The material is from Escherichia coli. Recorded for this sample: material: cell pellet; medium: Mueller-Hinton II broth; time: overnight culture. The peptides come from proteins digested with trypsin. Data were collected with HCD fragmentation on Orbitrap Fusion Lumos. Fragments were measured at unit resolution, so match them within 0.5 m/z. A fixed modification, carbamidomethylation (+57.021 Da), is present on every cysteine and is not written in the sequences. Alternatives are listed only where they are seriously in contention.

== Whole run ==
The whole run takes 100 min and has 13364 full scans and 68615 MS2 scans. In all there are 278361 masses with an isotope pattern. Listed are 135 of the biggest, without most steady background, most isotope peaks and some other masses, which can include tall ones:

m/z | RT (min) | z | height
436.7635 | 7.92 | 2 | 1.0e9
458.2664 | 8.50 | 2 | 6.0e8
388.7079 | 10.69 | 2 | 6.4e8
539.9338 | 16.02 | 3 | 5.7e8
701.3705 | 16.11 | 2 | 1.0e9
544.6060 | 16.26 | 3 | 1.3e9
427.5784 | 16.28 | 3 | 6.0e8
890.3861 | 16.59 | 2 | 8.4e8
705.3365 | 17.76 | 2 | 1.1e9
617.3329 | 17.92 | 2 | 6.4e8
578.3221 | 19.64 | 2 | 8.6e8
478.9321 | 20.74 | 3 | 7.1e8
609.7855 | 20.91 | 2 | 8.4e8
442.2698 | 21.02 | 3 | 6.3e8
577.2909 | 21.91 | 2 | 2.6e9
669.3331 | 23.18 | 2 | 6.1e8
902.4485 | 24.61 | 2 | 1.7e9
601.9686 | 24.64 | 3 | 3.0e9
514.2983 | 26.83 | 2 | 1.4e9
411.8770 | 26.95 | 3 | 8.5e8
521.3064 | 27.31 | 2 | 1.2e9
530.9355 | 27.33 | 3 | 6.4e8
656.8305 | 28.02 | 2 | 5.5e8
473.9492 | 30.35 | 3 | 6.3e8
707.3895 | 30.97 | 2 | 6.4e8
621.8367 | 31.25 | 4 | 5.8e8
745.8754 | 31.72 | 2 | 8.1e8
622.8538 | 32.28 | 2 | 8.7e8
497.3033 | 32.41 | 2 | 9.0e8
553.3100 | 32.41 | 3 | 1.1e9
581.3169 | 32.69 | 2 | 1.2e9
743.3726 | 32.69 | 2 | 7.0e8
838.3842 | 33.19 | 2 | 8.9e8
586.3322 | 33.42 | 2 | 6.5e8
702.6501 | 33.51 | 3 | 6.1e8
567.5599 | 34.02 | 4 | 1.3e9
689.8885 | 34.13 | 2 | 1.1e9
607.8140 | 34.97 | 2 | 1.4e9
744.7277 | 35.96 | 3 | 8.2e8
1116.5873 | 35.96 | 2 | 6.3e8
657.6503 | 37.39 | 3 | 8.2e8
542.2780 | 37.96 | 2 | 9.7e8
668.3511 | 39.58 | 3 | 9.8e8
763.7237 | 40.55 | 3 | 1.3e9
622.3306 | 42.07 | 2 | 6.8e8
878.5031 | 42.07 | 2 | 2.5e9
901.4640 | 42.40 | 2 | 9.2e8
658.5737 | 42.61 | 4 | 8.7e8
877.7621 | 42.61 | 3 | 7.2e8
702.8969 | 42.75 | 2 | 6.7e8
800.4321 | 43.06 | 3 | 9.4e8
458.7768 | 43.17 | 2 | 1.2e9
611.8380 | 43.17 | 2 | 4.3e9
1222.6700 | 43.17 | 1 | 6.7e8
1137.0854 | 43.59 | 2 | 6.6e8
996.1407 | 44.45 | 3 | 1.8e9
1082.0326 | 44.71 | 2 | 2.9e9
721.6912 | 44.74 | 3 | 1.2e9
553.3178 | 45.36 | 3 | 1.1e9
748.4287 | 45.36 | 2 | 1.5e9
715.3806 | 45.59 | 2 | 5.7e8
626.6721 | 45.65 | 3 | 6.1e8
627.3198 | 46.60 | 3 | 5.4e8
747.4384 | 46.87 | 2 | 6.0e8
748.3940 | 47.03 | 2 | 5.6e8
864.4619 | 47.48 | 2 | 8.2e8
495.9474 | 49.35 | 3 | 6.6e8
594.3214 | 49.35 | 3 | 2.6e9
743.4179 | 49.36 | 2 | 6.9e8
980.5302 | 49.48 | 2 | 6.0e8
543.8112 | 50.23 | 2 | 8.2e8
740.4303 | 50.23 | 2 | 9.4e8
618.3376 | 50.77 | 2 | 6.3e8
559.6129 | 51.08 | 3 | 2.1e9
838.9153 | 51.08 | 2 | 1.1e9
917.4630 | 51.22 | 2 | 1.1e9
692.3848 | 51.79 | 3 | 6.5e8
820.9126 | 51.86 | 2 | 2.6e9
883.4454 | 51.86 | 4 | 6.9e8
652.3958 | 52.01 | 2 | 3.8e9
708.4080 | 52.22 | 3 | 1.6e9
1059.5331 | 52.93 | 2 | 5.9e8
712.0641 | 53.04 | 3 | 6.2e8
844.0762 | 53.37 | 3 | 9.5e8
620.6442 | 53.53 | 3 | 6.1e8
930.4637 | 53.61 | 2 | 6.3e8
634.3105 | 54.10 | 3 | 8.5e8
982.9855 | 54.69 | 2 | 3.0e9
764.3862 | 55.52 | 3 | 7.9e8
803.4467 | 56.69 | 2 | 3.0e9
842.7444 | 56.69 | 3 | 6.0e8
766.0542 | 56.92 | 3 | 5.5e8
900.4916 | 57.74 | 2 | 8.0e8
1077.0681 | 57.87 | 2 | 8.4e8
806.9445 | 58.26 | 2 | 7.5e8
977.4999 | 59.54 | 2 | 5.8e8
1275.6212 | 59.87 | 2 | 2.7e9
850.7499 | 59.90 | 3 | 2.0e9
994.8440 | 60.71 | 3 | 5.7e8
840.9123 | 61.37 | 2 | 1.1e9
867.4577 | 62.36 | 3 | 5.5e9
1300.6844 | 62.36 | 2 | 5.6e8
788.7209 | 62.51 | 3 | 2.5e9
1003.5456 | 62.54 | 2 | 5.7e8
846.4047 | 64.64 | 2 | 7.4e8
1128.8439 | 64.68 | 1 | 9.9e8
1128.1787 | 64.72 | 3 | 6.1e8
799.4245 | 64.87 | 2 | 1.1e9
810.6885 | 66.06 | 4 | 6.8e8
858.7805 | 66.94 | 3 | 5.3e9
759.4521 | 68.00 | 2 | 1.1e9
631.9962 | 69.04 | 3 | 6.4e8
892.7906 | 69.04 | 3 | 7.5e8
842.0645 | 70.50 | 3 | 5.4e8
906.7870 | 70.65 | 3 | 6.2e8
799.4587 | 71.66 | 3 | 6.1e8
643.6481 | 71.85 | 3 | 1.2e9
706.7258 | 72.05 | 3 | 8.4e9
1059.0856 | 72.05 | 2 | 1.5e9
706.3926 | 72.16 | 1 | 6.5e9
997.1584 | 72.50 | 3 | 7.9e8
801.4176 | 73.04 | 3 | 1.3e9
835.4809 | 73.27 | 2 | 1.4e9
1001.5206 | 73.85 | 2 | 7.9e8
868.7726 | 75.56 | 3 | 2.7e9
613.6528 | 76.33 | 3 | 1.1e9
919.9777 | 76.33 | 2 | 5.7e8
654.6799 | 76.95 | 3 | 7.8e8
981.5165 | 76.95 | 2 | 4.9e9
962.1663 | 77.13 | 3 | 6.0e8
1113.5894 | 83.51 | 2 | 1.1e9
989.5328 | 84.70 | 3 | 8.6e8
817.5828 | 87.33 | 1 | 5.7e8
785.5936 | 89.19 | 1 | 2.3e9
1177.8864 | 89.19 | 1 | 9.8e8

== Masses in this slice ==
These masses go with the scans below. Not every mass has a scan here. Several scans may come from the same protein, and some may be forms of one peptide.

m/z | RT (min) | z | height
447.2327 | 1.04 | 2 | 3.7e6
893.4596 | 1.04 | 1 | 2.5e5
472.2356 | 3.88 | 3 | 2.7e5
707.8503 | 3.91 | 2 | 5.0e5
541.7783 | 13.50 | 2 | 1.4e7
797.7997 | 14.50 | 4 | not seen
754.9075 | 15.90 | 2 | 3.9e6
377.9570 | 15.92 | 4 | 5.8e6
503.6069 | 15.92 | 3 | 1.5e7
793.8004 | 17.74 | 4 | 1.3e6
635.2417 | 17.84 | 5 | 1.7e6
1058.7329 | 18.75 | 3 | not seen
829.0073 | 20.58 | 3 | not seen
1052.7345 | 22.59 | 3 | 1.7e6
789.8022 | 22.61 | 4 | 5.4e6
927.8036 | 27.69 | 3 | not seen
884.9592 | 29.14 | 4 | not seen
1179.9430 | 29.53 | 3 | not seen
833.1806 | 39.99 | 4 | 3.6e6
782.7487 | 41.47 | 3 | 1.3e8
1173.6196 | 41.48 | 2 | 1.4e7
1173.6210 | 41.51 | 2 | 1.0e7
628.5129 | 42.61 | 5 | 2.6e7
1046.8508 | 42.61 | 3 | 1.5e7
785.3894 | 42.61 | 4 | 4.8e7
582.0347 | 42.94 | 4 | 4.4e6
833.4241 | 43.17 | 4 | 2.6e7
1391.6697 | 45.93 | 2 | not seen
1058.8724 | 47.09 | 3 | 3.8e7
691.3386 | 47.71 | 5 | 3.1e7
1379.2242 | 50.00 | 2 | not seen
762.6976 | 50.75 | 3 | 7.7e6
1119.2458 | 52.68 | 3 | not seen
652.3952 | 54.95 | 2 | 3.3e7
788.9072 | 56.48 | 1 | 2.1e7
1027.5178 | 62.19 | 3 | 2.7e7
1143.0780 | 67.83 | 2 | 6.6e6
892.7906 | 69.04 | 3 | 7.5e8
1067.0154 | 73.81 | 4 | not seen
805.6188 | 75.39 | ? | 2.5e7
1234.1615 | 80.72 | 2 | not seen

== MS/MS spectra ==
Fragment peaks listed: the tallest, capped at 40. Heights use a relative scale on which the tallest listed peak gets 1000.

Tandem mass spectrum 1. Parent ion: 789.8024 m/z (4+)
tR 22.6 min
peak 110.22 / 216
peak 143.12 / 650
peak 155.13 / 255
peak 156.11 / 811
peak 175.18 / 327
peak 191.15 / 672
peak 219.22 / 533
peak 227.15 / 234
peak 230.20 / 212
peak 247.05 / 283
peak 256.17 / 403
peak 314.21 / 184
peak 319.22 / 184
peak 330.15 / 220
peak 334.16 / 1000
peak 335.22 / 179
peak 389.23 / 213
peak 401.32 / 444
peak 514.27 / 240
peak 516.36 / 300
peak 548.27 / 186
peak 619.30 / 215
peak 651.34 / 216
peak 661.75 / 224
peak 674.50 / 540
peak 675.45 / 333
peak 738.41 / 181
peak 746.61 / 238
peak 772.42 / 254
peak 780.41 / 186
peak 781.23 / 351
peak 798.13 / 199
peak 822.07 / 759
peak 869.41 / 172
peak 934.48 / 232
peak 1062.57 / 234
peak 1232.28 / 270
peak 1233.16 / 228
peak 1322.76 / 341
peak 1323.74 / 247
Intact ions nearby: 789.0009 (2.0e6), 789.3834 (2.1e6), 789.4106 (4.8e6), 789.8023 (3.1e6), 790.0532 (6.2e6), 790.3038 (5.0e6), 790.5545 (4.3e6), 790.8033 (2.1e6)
Interpretation: SMDMTQPEGEHSAHEGMEGMDMSHAESAH (highly likely, 90%)
Fragment annotation:
- 156.11: y1
- 191.15: a2
- 219.22: b2
- 227.15: y2
- 314.21: y3
- 334.16: b3
- 514.27: y5
- 548.27: b5-H2O
- 619.30: b17 3+
- 651.34: y6
- 738.41: y7
- 746.61: y21 3+
- 822.07: y23 3+
- 869.41: y8
- 1232.28: y23 2+

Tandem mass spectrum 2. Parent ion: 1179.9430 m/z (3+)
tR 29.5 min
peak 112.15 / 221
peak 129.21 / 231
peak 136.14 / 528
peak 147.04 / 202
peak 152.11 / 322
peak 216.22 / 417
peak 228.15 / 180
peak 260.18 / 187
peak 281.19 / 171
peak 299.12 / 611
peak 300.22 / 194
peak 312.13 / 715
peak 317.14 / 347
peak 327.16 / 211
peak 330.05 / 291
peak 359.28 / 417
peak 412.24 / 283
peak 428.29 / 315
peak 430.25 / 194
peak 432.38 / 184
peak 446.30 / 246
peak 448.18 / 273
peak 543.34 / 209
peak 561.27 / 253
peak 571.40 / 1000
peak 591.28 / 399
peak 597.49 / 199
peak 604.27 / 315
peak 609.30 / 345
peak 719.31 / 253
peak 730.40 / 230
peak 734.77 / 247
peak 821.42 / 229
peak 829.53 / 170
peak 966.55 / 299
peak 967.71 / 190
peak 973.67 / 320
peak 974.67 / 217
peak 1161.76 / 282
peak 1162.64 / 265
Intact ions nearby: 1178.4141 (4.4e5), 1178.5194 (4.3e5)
Interpretation: NTTIPTKHSQVFSTAEDNQSAVTIHVLQGERK with an M+1 precursor (highly likely, 85%)
Fragment annotation:
- 129.21: y1-H2O
- 147.04: y1
- 152.11: y2 2+
- 216.22: b2
- 299.12: b3-H2O
- 317.14: b3
- 412.24: b4-H2O
- 430.25: b4
- 432.38: y3
- 604.27: b11 2+
- 730.40: y6
- 829.53: y7
- 966.55: y8
- 967.71: y8 13C

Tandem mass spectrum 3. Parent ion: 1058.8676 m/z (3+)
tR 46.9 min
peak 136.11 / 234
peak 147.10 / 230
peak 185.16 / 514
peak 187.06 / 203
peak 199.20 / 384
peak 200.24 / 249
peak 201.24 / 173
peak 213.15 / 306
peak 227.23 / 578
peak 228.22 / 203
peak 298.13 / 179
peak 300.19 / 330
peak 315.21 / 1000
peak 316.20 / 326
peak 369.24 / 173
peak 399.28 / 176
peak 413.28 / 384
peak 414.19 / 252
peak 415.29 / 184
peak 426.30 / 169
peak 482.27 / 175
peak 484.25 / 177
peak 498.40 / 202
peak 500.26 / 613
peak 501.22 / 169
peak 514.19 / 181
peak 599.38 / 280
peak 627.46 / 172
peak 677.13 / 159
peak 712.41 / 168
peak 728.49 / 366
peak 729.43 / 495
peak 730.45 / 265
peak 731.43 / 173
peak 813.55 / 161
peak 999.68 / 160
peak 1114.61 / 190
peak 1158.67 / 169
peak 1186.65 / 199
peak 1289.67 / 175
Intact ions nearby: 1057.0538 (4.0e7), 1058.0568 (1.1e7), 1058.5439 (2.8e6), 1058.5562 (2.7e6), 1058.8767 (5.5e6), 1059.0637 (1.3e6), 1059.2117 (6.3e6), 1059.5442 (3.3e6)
Interpretation: VLENAEGDRTTPSIIAYTQDGETLVGQPAK with an M+1 precursor (less likely, 20%); alternatively VLENAEGDRTTPSIIAYTQ[Deamidated]DGETLVGQPAK (less likely, 10%)
Fragment annotation (best match):
- 136.11: imm Y
- 147.10: y1
- 185.16: a2
- 213.15: b2
- 298.13: y3-NH3
- 300.19: y6 2+
- 315.21: y3
- 426.30: y4-NH3
- 482.27: y5-H2O
- 500.26: y5
- 501.22: y5 13C
- 599.38: y6
- 712.41: y7
- 813.55: y8
- 999.68: y10
- 1114.61: y11
- 1158.67: a11
- 1186.65: b11

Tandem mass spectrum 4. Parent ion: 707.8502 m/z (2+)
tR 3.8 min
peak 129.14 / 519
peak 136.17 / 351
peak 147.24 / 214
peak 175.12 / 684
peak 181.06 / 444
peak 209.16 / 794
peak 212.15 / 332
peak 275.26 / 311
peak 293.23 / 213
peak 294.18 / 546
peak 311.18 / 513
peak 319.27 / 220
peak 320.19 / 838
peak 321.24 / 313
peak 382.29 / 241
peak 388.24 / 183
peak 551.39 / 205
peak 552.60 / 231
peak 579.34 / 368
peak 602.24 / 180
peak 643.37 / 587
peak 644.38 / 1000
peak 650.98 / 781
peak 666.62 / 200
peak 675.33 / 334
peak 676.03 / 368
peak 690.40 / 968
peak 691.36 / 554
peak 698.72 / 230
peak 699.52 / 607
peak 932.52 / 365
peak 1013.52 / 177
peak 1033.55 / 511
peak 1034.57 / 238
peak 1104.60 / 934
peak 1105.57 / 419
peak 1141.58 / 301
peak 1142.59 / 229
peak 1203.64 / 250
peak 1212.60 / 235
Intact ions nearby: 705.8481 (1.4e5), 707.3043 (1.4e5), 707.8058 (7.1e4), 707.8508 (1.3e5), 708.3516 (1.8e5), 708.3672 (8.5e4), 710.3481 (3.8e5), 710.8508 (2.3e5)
Interpretation: NPVATGERGPDSSK (almost certain, 99%)
Fragment annotation:
- 129.14: y1-H2O
- 147.24: y1
- 212.15: b2
- 293.23: b3-H2O
- 294.18: b3-NH3
- 311.18: b3
- 321.24: y3
- 382.29: b4
- 602.24: y12 2+
- 650.98: y13 2+
- 698.72: parent-H2O 2+
- 932.52: y9
- 1033.55: y10
- 1034.57: y10 13C
- 1104.60: y11
- 1105.57: y11 13C
- 1203.64: y12

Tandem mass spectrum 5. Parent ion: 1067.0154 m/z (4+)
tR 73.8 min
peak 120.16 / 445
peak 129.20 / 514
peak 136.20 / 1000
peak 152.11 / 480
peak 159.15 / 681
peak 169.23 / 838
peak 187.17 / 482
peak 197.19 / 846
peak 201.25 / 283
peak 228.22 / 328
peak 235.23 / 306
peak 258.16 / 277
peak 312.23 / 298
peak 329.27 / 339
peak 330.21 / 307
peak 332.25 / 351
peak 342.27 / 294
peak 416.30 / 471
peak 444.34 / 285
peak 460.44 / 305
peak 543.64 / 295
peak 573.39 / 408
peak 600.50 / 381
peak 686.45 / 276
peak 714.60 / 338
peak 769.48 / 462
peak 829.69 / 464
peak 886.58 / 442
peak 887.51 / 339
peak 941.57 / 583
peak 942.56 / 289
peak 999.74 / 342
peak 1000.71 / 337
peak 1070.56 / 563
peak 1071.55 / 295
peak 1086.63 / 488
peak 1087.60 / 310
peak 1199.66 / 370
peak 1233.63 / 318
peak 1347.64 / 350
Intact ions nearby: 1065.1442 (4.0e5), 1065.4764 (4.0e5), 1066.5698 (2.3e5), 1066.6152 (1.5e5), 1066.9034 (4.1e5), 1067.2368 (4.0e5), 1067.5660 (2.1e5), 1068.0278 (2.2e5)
Interpretation: FSLGAGVGVVEHPYKDYDTDVYPVPVINYEGDNFWFR (about even, 60%)
Fragment annotation:
- 120.16: imm F
- 136.20: imm Y
- 159.15: imm W
- 235.23: b2
- 444.34: b10 2+
- 769.48: y5
- 941.57: y7
- 942.56: y7 13C
- 1070.56: y8
- 1071.55: y8 13C
- 1233.63: y9
- 1347.64: y10

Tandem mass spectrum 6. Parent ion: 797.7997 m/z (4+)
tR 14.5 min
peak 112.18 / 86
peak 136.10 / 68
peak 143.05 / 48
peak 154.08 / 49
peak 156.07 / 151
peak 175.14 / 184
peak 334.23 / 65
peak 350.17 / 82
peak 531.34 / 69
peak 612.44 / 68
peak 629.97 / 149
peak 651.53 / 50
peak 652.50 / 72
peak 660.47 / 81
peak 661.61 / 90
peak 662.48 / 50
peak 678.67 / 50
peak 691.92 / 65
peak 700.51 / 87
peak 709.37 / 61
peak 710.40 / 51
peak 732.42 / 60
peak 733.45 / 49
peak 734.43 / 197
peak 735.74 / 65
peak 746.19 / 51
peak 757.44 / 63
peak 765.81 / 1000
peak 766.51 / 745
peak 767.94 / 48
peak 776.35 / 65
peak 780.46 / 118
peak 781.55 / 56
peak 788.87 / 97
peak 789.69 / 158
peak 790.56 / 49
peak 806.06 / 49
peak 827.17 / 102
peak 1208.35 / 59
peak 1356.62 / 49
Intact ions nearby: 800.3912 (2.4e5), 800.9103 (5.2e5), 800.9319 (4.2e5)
Interpretation: SM[Oxidation]DMTQPEGEHSAHEGMEGM[Oxidation]DMSHAESAH (less likely, 15%); alternatively SM[Oxidation]DMTQPEGEHSAHEGMEGMDM[Oxidation]SHAESAH (less likely, 15%); alternatively SM[Oxidation]DMTQPEGEHSAHEGM[Oxidation]EGMDMSHAESAH (less likely, 15%); alternatively SMDM[Oxidation]TQPEGEHSAHEGMEGM[Oxidation]DMSHAESAH (less likely, 15%)
Fragment annotation (best match):
- 156.07: y1
- 350.17: b3
- 651.53: y6
- 700.51: b13-H2O 2+
- 709.37: b13 2+
- 735.74: b20 3+
- 788.87: y22-H2O 3+
- 827.17: y23 3+

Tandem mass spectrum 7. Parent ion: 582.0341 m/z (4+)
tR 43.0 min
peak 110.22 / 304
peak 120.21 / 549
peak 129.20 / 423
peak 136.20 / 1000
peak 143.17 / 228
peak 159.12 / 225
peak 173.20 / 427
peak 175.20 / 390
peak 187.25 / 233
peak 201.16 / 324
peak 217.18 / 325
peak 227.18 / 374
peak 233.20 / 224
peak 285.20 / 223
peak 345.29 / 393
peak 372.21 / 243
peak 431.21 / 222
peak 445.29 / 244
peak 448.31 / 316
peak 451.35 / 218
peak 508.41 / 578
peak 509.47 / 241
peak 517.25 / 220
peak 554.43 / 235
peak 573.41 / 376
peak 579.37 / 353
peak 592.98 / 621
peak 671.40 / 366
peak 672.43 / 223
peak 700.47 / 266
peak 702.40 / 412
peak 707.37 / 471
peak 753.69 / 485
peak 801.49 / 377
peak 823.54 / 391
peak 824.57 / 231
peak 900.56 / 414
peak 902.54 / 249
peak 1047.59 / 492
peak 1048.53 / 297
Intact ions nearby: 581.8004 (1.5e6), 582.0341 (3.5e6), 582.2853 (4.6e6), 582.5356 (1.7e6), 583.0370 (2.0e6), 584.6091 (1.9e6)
Interpretation: KSTMMAGLSYAHFTQYGYLR (almost certain, 99%)
Fragment annotation:
- 110.22: imm H
- 120.21: imm F
- 136.20: imm Y
- 159.12: b3 2+
- 175.20: y1
- 431.21: b4-NH3
- 445.29: b9-H2O 2+
- 448.31: b4
- 451.35: y3
- 508.41: y4
- 509.47: y4 13C
- 579.37: b5
- 592.98: y9 2+
- 671.40: y5
- 707.37: b7
- 753.69: y12 2+
- 900.56: y7
- 1047.59: y8
- 1048.53: y8 13C

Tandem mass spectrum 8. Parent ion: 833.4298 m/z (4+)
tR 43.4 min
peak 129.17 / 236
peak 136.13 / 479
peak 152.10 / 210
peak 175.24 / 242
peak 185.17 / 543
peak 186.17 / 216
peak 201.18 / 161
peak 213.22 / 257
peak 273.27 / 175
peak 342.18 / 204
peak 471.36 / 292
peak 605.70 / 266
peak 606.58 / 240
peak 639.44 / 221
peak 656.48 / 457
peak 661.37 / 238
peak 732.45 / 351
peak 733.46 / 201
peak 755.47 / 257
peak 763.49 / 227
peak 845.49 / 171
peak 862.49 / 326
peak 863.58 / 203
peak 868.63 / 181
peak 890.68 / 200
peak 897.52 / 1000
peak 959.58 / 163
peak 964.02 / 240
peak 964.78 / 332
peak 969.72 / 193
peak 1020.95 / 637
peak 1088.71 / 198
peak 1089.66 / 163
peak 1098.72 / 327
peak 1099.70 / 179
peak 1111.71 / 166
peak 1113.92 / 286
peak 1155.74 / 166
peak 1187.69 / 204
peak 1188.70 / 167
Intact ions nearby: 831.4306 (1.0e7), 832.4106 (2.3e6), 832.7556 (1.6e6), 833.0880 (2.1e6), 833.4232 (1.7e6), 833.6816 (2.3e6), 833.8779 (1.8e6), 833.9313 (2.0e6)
Interpretation: VLENAEGDRTTPSIIAYTQDGETLVGQPAKR with an M+1 precursor (less likely, 30%); alternatively VLEN[Deamidated]AEGDRTTPSIIAYTQDGETLVGQPAKR (less likely, 5%)
Fragment annotation (best match):
- 136.13: imm Y
- 152.10: y2 2+
- 175.24: y1
- 185.17: a2
- 213.22: b2
- 342.18: b3
- 471.36: y4
- 639.44: y6-NH3 or b6-NH3
- 656.48: y6
- 755.47: y7
- 868.63: y8
- 969.72: y9
- 1098.72: y10
- 1099.70: y10 13C
- 1155.74: y11

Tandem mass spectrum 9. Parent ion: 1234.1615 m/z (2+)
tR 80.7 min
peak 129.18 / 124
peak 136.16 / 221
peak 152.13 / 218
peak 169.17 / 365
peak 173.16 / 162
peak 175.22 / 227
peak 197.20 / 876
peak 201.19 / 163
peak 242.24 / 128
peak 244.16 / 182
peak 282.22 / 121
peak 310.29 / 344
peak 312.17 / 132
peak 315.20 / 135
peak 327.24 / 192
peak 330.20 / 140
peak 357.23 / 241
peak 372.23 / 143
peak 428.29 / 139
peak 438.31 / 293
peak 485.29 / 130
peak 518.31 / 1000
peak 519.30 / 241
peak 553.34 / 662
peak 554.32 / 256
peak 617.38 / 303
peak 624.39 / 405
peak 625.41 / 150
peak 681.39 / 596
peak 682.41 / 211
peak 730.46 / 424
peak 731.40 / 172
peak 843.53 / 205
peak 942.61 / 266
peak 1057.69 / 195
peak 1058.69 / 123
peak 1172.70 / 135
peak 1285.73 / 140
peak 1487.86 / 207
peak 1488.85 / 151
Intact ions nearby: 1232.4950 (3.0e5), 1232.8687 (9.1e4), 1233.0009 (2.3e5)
Interpretation: [Delta:H(2)C(2)]-VALQDAGLSVSDIDDVILVGGQTR (highly likely, 90%)
Fragment annotation:
- 169.17: a2
- 175.22: y1
- 197.20: b2
- 282.22: a3
- 310.29: b3
- 438.31: b4
- 518.31: y5
- 519.30: y5 13C
- 553.34: b5
- 554.32: b5 13C
- 617.38: y6
- 624.39: b6
- 625.41: b6 13C
- 681.39: b7
- 682.41: b7 13C
- 730.46: y7
- 731.40: y7 13C
- 843.53: y8
- 942.61: y9
- 1057.69: y10
- 1058.69: y10 13C
- 1172.70: y11
- 1285.73: y12
- 1487.86: y14
- 1488.85: y14 13C

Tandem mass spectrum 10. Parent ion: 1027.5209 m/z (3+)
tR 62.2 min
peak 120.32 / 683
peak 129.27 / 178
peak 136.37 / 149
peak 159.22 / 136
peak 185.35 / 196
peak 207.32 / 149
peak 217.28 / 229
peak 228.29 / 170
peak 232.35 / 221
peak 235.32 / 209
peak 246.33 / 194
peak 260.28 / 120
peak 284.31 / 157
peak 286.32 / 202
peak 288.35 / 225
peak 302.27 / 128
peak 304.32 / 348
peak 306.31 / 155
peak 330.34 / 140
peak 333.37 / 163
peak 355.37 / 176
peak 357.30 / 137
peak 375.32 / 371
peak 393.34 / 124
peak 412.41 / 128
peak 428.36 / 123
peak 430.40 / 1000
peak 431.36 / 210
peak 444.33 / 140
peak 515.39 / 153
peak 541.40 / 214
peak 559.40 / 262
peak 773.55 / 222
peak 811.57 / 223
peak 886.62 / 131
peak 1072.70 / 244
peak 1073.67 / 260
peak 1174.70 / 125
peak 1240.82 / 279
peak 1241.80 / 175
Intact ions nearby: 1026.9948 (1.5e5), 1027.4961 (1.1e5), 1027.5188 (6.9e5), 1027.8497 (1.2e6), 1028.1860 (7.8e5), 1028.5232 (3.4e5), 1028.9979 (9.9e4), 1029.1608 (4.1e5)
Interpretation: FSSAFSALAETLDNQEEPEKLTIEPSVK (highly likely, 90%)
Fragment annotation:
- 120.32: imm F
- 129.27: y1-H2O
- 207.32: a2
- 217.28: b2-H2O
- 228.29: y2-H2O
- 235.32: b2
- 246.33: y2
- 304.32: b3-H2O
- 333.37: y3
- 375.32: b4-H2O
- 393.34: b4
- 412.41: y4-H2O
- 430.40: y4
- 431.36: y4 13C
- 541.40: y5-H2O
- 559.40: y5
- 773.55: y7
- 811.57: b8
- 886.62: y8
- 1240.82: y11
- 1241.80: y11 13C

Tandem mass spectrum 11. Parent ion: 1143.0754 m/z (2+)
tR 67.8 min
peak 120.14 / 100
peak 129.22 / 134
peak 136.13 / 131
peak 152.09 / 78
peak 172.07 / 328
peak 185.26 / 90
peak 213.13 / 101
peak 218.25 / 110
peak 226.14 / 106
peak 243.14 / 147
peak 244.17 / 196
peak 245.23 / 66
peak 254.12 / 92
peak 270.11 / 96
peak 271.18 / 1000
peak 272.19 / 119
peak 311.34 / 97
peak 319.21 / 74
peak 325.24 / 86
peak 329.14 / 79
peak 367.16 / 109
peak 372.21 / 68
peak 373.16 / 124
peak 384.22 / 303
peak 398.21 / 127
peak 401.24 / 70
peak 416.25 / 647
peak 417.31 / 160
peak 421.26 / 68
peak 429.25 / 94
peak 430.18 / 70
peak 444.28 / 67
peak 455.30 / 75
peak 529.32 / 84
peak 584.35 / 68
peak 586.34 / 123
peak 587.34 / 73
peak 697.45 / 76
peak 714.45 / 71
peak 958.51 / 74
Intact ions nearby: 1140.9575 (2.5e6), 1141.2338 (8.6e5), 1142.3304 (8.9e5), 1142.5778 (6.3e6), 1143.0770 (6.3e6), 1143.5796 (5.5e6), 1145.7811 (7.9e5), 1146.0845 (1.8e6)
Interpretation: NGVLVFTGDYFLDEQGLPTAK with an M+1 precursor (highly likely, 85%)
Fragment annotation:
- 120.14: imm F
- 136.13: imm Y
- 172.07: b2
- 218.25: y2
- 243.14: a3
- 254.12: b3-NH3
- 271.18: b3
- 319.21: y3
- 367.16: b4-NH3
- 384.22: b4
- 398.21: y4-H2O
- 416.25: y4
- 417.31: y4 13C
- 455.30: a5
- 529.32: y5
- 586.34: y6
- 697.45: y7-NH3
- 958.51: y9

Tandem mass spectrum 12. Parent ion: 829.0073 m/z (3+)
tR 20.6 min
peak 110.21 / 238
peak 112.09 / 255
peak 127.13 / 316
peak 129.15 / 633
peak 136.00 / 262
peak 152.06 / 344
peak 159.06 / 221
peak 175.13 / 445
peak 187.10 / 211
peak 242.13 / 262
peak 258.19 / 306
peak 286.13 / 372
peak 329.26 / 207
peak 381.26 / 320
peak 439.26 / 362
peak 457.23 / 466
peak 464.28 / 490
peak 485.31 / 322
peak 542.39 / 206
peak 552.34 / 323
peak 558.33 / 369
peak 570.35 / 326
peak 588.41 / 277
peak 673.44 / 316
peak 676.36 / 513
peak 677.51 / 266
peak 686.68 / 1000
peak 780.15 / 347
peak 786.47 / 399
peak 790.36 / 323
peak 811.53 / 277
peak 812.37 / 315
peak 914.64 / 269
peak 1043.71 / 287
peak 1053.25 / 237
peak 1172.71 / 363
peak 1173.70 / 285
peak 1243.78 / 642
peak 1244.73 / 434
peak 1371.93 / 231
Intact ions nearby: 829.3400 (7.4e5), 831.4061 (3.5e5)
Interpretation: WGHAGSDSTHMEDFHNPDGTMR (highly likely, 90%)
Fragment annotation:
- 110.21: imm H
- 159.06: imm W
- 175.13: y1
- 381.26: b3
- 464.28: y4
- 676.36: y6
- 677.51: y6 13C
- 780.15: b14 2+
- 790.36: y7
- 1053.25: y19 2+

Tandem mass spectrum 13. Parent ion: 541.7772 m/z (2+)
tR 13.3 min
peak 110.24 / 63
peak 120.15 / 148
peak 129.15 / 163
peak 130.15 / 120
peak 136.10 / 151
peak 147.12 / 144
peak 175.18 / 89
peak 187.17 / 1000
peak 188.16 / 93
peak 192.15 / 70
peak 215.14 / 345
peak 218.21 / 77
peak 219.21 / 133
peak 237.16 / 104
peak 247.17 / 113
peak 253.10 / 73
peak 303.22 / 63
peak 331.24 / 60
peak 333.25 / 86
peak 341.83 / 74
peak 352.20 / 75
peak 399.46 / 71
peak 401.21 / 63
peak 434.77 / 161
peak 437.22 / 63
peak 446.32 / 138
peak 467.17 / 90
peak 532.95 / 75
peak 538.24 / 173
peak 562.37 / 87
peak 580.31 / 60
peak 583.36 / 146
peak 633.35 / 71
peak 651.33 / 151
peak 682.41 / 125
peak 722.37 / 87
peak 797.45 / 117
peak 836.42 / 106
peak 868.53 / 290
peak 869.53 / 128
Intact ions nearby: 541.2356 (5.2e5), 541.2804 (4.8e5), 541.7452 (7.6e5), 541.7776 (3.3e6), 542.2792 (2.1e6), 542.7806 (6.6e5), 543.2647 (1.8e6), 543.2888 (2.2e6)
Interpretation: DVADVHDIAK (almost certain, 99%)
Fragment annotation:
- 110.24: imm H
- 129.15: y1-H2O
- 147.12: y1
- 187.17: a2
- 215.14: b2
- 218.21: y2
- 331.24: y3
- 341.83: y6 2+
- 399.46: y7 2+
- 401.21: b4
- 434.77: y8 2+
- 446.32: y4
- 532.95: parent-H2O 2+
- 583.36: y5
- 682.41: y6
- 797.45: y7
- 868.53: y8
- 869.53: y8 13C

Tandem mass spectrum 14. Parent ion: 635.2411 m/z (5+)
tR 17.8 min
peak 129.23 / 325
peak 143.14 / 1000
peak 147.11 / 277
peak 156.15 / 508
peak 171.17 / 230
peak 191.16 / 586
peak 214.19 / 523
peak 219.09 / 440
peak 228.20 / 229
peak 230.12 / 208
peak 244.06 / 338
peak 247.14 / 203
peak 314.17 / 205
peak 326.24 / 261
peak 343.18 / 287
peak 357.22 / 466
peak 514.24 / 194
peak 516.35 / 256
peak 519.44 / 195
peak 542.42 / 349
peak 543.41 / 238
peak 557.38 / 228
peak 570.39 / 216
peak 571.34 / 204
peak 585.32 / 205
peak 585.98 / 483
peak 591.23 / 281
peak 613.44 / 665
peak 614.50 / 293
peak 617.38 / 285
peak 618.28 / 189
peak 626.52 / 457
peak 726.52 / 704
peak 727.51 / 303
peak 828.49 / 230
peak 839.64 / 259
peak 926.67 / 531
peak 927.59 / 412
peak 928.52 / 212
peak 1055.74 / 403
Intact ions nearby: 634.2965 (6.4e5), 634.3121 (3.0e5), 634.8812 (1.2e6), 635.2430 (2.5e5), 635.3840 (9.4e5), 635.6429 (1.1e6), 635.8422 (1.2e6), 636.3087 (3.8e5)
Interpretation: SMDMTQPEGEHSAHEGMEGM[Oxidation]DMSHAESAH (less likely, 35%); alternatively SMDMTQPEGEHSAHEGMEGMDM[Oxidation]SHAESAH (less likely, 30%); alternatively SMDMTQPEGEHSAHEGM[Oxidation]EGMDMSHAESAH (less likely, 10%); alternatively SMDM[Oxidation]TQPEGEHSAHEGMEGMDMSHAESAH (less likely, 10%)
Fragment annotation (best match):
- 156.15: y1
- 191.16: a2
- 219.09: b2
- 314.17: y3
- 326.24: y6 2+
- 514.24: y5
- 591.23: y16 3+

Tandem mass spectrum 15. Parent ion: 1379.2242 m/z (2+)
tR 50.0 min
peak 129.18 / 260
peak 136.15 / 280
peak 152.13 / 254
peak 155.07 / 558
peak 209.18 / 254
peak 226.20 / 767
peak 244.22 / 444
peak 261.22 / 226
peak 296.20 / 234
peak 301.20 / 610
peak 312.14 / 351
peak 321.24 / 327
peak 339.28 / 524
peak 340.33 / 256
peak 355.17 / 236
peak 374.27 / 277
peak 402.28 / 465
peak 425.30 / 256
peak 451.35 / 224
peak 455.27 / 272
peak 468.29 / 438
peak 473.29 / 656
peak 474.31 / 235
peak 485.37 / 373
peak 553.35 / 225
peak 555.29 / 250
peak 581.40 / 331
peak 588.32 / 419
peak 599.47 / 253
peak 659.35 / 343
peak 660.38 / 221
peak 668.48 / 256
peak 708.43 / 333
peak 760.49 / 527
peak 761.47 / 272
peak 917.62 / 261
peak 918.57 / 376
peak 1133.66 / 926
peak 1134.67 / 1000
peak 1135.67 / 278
Interpretation: [Delta:H(2)C(2)]-AKIELSSAQQTDVNLPYITADATGPK (less likely, 30%)
Fragment annotation:
- 129.18: y1-H2O
- 136.15: imm Y
- 209.18: b2-NH3
- 226.20: b2
- 244.22: y2
- 301.20: y3
- 321.24: b3-H2O
- 339.28: b3
- 402.28: y4
- 451.35: b4-NH3
- 455.27: y5-H2O
- 468.29: b4
- 473.29: y5
- 474.31: y5 13C
- 553.35: a5
- 581.40: b5
- 588.32: y6
- 659.35: y7
- 668.48: b6
- 760.49: y8
- 761.47: y8 13C
- 1133.66: y11

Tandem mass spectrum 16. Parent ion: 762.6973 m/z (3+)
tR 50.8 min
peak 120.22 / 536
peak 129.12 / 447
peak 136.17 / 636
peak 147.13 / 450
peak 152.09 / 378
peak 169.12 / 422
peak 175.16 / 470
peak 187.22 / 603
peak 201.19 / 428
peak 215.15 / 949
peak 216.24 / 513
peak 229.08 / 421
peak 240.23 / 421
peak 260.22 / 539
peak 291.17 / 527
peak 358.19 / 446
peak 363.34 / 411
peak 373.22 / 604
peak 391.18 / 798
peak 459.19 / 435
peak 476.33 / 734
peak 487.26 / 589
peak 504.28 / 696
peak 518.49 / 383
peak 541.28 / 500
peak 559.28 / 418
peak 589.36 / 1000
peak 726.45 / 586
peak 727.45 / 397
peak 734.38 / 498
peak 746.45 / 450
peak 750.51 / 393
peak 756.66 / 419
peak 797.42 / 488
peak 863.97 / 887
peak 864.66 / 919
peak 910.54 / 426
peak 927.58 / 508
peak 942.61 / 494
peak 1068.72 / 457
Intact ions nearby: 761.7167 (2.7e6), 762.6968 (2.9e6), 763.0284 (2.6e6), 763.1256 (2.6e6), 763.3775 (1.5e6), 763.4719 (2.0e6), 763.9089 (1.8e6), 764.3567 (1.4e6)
Interpretation: none found

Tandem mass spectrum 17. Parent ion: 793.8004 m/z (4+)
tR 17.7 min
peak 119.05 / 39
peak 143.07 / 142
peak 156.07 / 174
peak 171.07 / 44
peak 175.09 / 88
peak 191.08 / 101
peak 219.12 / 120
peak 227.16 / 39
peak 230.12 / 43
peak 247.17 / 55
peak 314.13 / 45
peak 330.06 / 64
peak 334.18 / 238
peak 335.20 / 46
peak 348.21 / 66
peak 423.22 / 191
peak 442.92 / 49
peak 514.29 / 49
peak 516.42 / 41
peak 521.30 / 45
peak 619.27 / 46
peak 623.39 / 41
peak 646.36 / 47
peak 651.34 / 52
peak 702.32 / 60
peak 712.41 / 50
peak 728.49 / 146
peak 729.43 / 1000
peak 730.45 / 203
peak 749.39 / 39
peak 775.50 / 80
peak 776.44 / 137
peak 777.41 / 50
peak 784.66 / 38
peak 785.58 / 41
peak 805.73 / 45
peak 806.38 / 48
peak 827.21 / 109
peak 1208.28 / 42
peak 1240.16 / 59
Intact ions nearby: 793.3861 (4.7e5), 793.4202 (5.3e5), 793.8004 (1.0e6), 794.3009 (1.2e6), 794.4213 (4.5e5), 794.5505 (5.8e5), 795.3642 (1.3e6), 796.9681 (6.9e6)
Interpretation: SMDMTQPEGEHSAHEGMEGM[Oxidation]DMSHAESAH (less likely, 30%); alternatively SMDMTQPEGEHSAHEGMEGMDM[Oxidation]SHAESAH (less likely, 25%); alternatively SMDMTQPEGEHSAHEGM[Oxidation]EGMDMSHAESAH (less likely, 25%); alternatively SMDM[Oxidation]TQPEGEHSAHEGMEGMDMSHAESAH (less likely, 10%)
Fragment annotation (best match):
- 156.07: y1
- 191.08: a2
- 219.12: b2
- 227.16: y2
- 314.13: y3
- 334.18: b3
- 514.29: y5
- 651.34: y6
- 827.21: y23 3+
- 1240.16: y23 2+

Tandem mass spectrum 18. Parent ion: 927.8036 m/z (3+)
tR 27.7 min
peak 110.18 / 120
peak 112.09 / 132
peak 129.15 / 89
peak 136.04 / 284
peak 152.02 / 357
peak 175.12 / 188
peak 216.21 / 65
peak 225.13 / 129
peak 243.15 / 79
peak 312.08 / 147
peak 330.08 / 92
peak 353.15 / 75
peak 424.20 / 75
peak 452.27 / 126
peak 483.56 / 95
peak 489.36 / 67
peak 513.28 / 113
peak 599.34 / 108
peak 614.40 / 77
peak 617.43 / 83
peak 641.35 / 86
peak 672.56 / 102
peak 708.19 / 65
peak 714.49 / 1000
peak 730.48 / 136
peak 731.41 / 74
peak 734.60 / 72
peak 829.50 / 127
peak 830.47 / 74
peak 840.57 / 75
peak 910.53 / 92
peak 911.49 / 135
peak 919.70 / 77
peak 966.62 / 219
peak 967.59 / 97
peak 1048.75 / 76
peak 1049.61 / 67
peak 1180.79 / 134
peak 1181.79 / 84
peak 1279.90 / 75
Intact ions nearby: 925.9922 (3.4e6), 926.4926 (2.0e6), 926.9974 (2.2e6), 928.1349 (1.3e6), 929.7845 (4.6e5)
Interpretation: HSQVFSTAEDNQSAVTIHVLQGERK (almost certain, 99%)
Fragment annotation:
- 110.18: imm H
- 129.15: y1-H2O
- 152.02: y2 2+
- 225.13: b2
- 353.15: b3
- 424.20: a4
- 452.27: b4
- 489.36: y4
- 599.34: b5 or y5-H2O
- 617.43: y5
- 730.48: y6
- 731.41: y6 13C
- 829.50: y7
- 966.62: y8
- 967.59: y8 13C
- 1048.75: y19 2+
- 1180.79: y10
- 1181.79: y10 13C
- 1279.90: y11

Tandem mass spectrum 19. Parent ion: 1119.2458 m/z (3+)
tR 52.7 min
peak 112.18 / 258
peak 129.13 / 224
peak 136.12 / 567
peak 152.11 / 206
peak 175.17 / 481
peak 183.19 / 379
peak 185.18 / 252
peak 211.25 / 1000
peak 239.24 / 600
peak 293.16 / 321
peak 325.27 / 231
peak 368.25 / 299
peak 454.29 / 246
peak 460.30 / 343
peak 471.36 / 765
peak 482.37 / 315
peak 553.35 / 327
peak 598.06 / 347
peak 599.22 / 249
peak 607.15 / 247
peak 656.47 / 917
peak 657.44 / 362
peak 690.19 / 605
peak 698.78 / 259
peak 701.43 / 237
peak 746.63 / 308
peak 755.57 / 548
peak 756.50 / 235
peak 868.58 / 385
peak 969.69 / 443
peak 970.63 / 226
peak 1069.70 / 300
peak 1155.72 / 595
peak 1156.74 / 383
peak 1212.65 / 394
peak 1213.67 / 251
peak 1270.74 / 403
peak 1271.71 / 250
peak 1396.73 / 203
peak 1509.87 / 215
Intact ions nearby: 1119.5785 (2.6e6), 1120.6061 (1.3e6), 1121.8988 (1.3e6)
Interpretation: [Delta:H(2)C(2)]-VLENAEGDRTTPSIIAYTQDGETLVGQPAKR (highly likely, 85%)
Fragment annotation:
- 136.12: imm Y
- 152.11: y2 2+
- 175.17: y1
- 211.25: a2
- 239.24: b2
- 368.25: b3
- 454.29: y4-NH3 or a4
- 471.36: y4
- 482.37: b4
- 553.35: b5
- 607.15: b11 2+
- 656.47: y6
- 657.44: y6 13C
- 698.78: b13 2+
- 755.57: y7
- 756.50: y7 13C
- 868.58: y8
- 969.69: y9
- 970.63: y9 13C
- 1155.72: y11
- 1156.74: y11 13C
- 1212.65: b11
- 1213.67: b11 13C
- 1270.74: y12
- 1271.71: y12 13C
- 1396.73: b13
- 1509.87: b14

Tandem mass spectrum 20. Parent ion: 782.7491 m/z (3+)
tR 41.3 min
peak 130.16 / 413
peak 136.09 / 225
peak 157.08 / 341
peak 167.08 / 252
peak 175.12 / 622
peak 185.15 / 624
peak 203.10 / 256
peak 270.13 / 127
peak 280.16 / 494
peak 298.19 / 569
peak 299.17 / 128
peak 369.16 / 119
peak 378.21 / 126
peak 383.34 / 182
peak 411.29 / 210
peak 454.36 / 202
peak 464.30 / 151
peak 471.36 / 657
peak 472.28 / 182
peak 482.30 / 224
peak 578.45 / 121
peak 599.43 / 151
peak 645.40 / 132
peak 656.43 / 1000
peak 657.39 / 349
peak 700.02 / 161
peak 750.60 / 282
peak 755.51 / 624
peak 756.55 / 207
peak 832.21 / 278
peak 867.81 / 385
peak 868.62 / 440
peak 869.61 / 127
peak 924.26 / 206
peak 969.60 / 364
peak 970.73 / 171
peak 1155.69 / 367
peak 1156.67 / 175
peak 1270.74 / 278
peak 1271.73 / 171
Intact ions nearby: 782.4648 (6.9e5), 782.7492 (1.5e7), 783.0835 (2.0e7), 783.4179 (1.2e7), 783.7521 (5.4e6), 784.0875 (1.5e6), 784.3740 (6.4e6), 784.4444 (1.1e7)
Relative to scan 19, the neutral mass is about 1009.49 Da lighter. Recurring here: that scan's y1, y4, y6, y7, y8, y9, y11 and y12. Moved by the same mass: that scan's b11 to 203.10 (b2 here).
Interpretation: TTPSIIAYTQDGETLVGQPAKR (almost certain, 99%)
Fragment annotation:
- 136.09: imm Y
- 157.08: y1-H2O
- 175.12: y1
- 185.15: b2-H2O
- 203.10: b2
- 369.16: b4-H2O
- 378.21: y7 2+
- 454.36: y4-NH3
- 471.36: y4
- 472.28: y4 13C
- 482.30: b5-H2O
- 578.45: y11 2+
- 599.43: y5
- 656.43: y6
- 657.39: y6 13C
- 700.02: y13 2+
- 750.60: y14 2+
- 755.51: y7
- 756.55: y7 13C
- 832.21: y15 2+
- 867.81: y16 2+
- 868.62: y8
- 869.61: y8 13C
- 924.26: y17 2+
- 969.60: y9
- 970.73: y9 13C
- 1155.69: y11
- 1156.67: y11 13C
- 1270.74: y12
- 1271.73: y12 13C

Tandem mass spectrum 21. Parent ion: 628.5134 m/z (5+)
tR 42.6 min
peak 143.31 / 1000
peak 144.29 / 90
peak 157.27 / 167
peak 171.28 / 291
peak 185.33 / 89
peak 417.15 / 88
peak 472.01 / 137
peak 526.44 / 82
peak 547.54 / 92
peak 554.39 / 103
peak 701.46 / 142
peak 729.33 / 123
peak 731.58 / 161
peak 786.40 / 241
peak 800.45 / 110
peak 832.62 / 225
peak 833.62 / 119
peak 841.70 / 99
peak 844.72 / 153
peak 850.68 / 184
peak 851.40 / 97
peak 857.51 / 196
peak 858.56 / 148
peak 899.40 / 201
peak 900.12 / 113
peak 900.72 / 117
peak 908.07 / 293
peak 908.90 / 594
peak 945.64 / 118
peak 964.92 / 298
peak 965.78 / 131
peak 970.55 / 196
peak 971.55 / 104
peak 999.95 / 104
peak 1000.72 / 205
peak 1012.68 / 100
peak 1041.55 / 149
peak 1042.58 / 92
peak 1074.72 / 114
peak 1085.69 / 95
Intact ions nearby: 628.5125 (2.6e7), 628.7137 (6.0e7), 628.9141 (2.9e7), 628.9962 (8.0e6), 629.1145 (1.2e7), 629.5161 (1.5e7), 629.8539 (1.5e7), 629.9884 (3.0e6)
Interpretation: GLADDDHFVGLAIDEDRQPELTAERVEK (highly likely, 90%)
Fragment annotation:
- 143.31: a2
- 171.28: b2
- 417.15: y7 2+
- 731.58: y6
- 832.62: y7
- 833.62: y7 13C
- 841.70: y14-H2O 2+
- 850.68: y14 2+
- 908.07: y15 2+
- 945.64: y8
- 964.92: y16 2+
- 970.55: b9
- 971.55: b9 13C
- 1074.72: y9

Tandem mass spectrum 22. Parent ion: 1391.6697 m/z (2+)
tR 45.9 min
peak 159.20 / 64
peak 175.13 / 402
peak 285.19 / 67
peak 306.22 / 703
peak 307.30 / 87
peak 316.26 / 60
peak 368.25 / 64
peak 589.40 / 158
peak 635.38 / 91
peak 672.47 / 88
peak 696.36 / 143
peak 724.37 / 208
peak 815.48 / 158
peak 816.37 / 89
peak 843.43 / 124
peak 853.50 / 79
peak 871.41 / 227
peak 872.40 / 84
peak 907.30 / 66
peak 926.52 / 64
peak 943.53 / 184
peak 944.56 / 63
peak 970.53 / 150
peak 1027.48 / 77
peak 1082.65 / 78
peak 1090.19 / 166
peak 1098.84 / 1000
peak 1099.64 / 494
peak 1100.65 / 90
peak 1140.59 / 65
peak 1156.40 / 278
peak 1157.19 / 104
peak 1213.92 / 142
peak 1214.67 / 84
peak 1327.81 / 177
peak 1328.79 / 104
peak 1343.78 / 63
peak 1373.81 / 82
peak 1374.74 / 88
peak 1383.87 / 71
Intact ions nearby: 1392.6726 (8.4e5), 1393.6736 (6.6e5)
Interpretation: GLADDDHFVGLAIDEDRQPELTAER (almost certain, 99%)
Fragment annotation:
- 175.13: y1
- 589.40: y5
- 696.36: a7
- 724.37: b7
- 815.48: y7
- 816.37: y7 13C
- 843.43: a8
- 853.50: b8-H2O
- 871.41: b8
- 872.40: b8 13C
- 907.30: y16 2+
- 926.52: y8-NH3
- 943.53: y8
- 944.56: y8 13C
- 970.53: b9
- 1027.48: b10
- 1082.65: y9-NH3
- 1098.84: y19 2+
- 1099.64: y9
- 1100.65: y9 13C
- 1140.59: b11
- 1156.40: y20 2+
- 1213.92: y21 2+
- 1214.67: y10
- 1343.78: y11

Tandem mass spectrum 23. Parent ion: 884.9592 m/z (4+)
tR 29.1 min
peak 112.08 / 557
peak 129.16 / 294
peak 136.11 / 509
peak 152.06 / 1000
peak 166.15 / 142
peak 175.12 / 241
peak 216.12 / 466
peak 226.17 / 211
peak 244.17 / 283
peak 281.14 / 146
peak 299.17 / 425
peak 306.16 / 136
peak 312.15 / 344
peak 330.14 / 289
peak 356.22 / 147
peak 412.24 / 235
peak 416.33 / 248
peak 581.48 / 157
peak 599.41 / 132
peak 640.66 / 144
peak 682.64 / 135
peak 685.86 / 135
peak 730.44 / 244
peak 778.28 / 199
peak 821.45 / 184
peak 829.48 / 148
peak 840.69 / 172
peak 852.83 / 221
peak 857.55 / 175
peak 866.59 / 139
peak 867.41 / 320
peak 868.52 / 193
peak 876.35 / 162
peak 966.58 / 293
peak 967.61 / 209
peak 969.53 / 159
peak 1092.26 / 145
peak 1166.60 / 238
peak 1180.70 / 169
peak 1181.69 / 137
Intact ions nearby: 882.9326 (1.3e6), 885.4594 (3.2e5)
Against scan 18, this peptide measures about 755.42 Da heavier. Recurring here: that scan's y2 2+, y6, y7, y8 and y10.
Interpretation: NTTIPTKHSQVFSTAEDNQSAVTIHVLQGERK (highly likely, 90%)
Fragment annotation:
- 129.16: y1-H2O
- 152.06: y2 2+
- 216.12: b2
- 299.17: b3-H2O
- 412.24: b4-H2O
- 599.41: y5-H2O or y16 3+
- 640.66: y11 2+
- 730.44: y6
- 829.48: y7
- 840.69: y15 2+
- 876.35: b8-NH3 or y24-H2O 3+
- 966.58: y8
- 967.61: y8 13C
- 1092.26: y20 2+
- 1180.70: y10
- 1181.69: y10 13C

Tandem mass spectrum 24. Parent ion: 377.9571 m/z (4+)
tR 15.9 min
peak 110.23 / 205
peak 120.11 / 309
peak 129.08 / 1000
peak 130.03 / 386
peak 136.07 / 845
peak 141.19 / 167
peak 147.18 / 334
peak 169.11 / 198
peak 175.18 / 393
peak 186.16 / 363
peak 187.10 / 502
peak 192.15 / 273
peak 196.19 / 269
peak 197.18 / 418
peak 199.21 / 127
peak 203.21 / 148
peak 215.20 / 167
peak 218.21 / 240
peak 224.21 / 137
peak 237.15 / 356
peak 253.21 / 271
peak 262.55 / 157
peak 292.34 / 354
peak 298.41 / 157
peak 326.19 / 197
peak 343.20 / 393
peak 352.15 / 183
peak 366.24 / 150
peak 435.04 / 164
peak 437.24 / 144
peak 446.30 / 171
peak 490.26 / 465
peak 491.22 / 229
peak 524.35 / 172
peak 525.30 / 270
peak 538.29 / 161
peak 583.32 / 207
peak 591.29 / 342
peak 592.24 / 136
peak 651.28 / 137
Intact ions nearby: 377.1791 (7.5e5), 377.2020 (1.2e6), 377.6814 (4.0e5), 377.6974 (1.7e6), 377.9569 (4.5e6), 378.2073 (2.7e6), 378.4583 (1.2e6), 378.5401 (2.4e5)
Against scan 13, this peptide measures about 426.26 Da heavier. Shared peaks include that scan's y1, y2, y4, y5 and y8 2+.
Interpretation: QLGKDVADVHDIAK (highly likely, 90%)
Fragment annotation:
- 110.23: imm H
- 129.08: y1-H2O
- 147.18: y1
- 218.21: y2
- 292.34: y5 2+
- 435.04: y8 2+
- 446.30: y4
- 524.35: b5-H2O
- 525.30: b5-NH3
- 583.32: y5

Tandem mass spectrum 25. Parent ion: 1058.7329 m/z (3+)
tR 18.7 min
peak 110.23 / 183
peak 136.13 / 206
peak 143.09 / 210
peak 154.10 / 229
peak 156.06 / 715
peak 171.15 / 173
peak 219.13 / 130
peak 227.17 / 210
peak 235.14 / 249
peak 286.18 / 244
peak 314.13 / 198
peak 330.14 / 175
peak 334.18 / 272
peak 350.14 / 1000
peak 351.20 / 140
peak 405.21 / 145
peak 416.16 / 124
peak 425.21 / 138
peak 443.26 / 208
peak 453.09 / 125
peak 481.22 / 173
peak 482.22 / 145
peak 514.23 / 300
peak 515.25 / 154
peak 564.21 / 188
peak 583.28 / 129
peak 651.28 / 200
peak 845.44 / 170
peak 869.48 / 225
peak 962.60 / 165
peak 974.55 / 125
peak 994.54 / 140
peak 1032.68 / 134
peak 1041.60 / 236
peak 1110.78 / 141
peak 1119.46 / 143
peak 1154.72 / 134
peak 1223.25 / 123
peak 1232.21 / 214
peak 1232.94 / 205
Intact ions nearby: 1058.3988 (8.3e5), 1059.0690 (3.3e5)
Interpretation: SM[Oxidation]DMTQPEGEHSAHEGMEGMDMSHAESAH with an M+2 precursor (more likely than not, 65%); alternatively SMDM[Oxidation]TQPEGEHSAHEGMEGMDMSHAESAH with an M+2 precursor (less likely, 20%)
Fragment annotation (best match):
- 110.23: imm H
- 156.06: y1
- 227.17: y2
- 235.14: b2
- 314.13: y3
- 350.14: b3
- 351.20: b3 13C
- 425.21: y4-H2O
- 443.26: y4
- 481.22: b4
- 514.23: y5
- 564.21: b5-H2O
- 651.28: y6
- 869.48: y8
- 1223.25: y23-H2O 2+
- 1232.21: y23 2+

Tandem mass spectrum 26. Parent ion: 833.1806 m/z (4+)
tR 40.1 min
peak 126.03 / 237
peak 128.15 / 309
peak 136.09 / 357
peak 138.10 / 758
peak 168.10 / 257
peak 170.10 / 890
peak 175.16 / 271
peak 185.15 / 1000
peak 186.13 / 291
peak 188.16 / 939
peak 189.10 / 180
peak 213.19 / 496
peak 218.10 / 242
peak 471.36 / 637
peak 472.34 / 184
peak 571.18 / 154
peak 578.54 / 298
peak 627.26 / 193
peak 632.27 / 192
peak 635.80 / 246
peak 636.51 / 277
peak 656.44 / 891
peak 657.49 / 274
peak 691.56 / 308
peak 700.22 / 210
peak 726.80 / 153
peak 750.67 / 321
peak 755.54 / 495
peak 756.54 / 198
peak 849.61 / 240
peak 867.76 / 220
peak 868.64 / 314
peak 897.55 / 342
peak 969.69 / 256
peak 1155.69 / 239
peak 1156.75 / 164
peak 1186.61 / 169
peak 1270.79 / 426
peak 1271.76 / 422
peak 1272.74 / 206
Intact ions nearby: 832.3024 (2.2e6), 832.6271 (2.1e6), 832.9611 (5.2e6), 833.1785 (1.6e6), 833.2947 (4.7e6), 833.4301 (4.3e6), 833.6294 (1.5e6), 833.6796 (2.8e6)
Against scan 19, the neutral mass is about 26.02 Da lighter. Shared peaks include scan 19's y1, y4, y7, y8, y9, y11 and y12. Shifted by that mass: that scan's b2 to 213.19, b11 to 1186.61.
Interpretation: VLENAEGDRTTPSIIAYTQDGETLVGQPAKR (highly likely, 90%)
Fragment annotation:
- 136.09: imm Y
- 175.16: y1
- 185.15: a2
- 213.19: b2
- 471.36: y4
- 472.34: y4 13C
- 578.54: y11 2+
- 656.44: y6 or b6
- 700.22: y13 2+
- 750.67: y14 2+
- 755.54: y7
- 756.54: y7 13C
- 867.76: y16 2+
- 868.64: y8
- 969.69: y9
- 1155.69: y11
- 1156.75: y11 13C
- 1186.61: b11
- 1270.79: y12
- 1271.76: y12 13C

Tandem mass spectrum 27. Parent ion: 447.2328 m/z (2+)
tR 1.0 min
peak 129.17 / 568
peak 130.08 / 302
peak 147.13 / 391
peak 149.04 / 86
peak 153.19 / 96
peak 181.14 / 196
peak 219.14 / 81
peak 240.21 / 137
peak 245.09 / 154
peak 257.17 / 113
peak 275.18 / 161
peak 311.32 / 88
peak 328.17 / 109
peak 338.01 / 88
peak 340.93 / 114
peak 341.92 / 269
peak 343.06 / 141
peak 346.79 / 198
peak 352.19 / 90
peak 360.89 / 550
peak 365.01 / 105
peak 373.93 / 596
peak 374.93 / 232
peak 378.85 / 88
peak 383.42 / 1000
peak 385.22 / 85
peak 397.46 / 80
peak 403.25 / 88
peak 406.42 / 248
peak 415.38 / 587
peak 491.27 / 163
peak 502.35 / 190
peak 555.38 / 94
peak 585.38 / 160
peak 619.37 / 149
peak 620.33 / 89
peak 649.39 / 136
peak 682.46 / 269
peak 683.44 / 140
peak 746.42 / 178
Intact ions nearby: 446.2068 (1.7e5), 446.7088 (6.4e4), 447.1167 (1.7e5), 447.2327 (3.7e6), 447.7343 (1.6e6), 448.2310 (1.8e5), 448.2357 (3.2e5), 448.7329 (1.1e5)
Interpretation: M[Oxidation]PM[Oxidation]VQKK (almost certain, 99%)
Fragment annotation:
- 129.17: y1-H2O
- 147.13: y1
- 245.09: b2
- 257.17: y2-H2O
- 275.18: y2
- 373.93: y6 2+
- 385.22: y3-H2O
- 403.25: y3
- 491.27: b4
- 502.35: y4
- 619.37: b5
- 649.39: y5
- 746.42: y6

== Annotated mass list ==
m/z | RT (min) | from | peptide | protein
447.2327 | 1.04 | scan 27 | M[Oxidation]PM[Oxidation]VQKK | dnaK
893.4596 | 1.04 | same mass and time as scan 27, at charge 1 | M[Oxidation]PM[Oxidation]VQKK | dnaK
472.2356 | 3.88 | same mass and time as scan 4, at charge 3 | NPVATGERGPDSSK | ynjE
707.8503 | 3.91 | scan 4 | NPVATGERGPDSSK | ynjE
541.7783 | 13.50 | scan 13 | DVADVHDIAK | fldA
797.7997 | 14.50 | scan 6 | SM[Oxidation]DMTQPEGEHSAHEGMEGM[Oxidation]DMSHAESAH (only a guess) | cyoA, if the peptide is right
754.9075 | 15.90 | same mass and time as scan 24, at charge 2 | QLGKDVADVHDIAK | fldA
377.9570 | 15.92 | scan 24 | QLGKDVADVHDIAK | fldA
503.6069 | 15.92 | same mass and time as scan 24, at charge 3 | QLGKDVADVHDIAK | fldA
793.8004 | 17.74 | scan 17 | SMDMTQPEGEHSAHEGMEGM[Oxidation]DMSHAESAH (site uncertain) | cyoA
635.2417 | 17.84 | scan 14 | SMDMTQPEGEHSAHEGMEGM[Oxidation]DMSHAESAH (site uncertain) | cyoA
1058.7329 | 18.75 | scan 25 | SM[Oxidation]DMTQPEGEHSAHEGMEGMDMSHAESAH with an M+2 precursor (site uncertain) | cyoA
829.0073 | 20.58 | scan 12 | WGHAGSDSTHMEDFHNPDGTMR | ynjE
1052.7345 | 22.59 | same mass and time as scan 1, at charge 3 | SMDMTQPEGEHSAHEGMEGMDMSHAESAH | cyoA
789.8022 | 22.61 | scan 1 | SMDMTQPEGEHSAHEGMEGMDMSHAESAH | cyoA
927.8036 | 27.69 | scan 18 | HSQVFSTAEDNQSAVTIHVLQGERK | dnaK
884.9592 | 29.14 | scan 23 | NTTIPTKHSQVFSTAEDNQSAVTIHVLQGERK | dnaK
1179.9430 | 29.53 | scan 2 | NTTIPTKHSQVFSTAEDNQSAVTIHVLQGERK with an M+1 precursor | dnaK
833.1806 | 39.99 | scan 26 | VLENAEGDRTTPSIIAYTQDGETLVGQPAKR | dnaK
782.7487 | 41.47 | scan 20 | TTPSIIAYTQDGETLVGQPAKR | dnaK
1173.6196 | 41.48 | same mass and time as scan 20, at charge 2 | TTPSIIAYTQDGETLVGQPAKR | dnaK
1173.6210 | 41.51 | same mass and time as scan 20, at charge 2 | TTPSIIAYTQDGETLVGQPAKR | dnaK
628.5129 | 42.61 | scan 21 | GLADDDHFVGLAIDEDRQPELTAERVEK | fldA
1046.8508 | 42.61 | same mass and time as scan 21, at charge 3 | GLADDDHFVGLAIDEDRQPELTAERVEK | fldA
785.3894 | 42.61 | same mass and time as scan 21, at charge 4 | GLADDDHFVGLAIDEDRQPELTAERVEK | fldA
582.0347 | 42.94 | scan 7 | KSTMMAGLSYAHFTQYGYLR | mipA
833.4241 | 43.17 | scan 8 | VLENAEGDRTTPSIIAYTQDGETLVGQPAKR with an M+1 precursor (only a guess) | dnaK, if the peptide is right
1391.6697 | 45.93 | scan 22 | GLADDDHFVGLAIDEDRQPELTAER | fldA
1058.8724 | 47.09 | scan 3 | VLENAEGDRTTPSIIAYTQDGETLVGQPAK with an M+1 precursor (only a guess) | dnaK, if the peptide is right
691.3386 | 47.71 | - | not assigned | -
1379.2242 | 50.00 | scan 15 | [Delta:H(2)C(2)]-AKIELSSAQQTDVNLPYITADATGPK (only a guess) | dnaK, if the peptide is right
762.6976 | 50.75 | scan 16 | not assigned | -
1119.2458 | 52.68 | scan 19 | [Delta:H(2)C(2)]-VLENAEGDRTTPSIIAYTQDGETLVGQPAKR | dnaK
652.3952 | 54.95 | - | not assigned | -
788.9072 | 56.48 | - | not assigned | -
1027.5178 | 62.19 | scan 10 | FSSAFSALAETLDNQEEPEKLTIEPSVK | wzzB
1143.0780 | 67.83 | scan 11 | NGVLVFTGDYFLDEQGLPTAK with an M+1 precursor | yciN
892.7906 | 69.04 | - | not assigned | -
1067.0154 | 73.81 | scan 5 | FSLGAGVGVVEHPYKDYDTDVYPVPVINYEGDNFWFR (uncertain) | mipA, if the peptide is right
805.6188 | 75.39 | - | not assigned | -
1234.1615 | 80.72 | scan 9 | [Delta:H(2)C(2)]-VALQDAGLSVSDIDDVILVGGQTR | dnaK

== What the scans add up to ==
- Scans 2, 9, 18, 19, 20, 23, 26 and 27: 6 peptides of Chaperone protein DnaK (dnaK, P0A6Z0). These scans cover residues 26-56, 322-352 and 415-446 of its 638 residues. Scans 3, 8 and 15 may belong here too.
- Scans 4 and 12: 2 peptides of Thiosulfate sulfurtransferase YnjE (ynjE, P78067). These scans cover residues 340-361 and 422-435 of its 435 residues.
- Scans 13, 21, 22 and 24: 4 peptides of Flavodoxin 1 (fldA, P61951). These scans cover residues 25-38 and 132-159 of its 176 residues.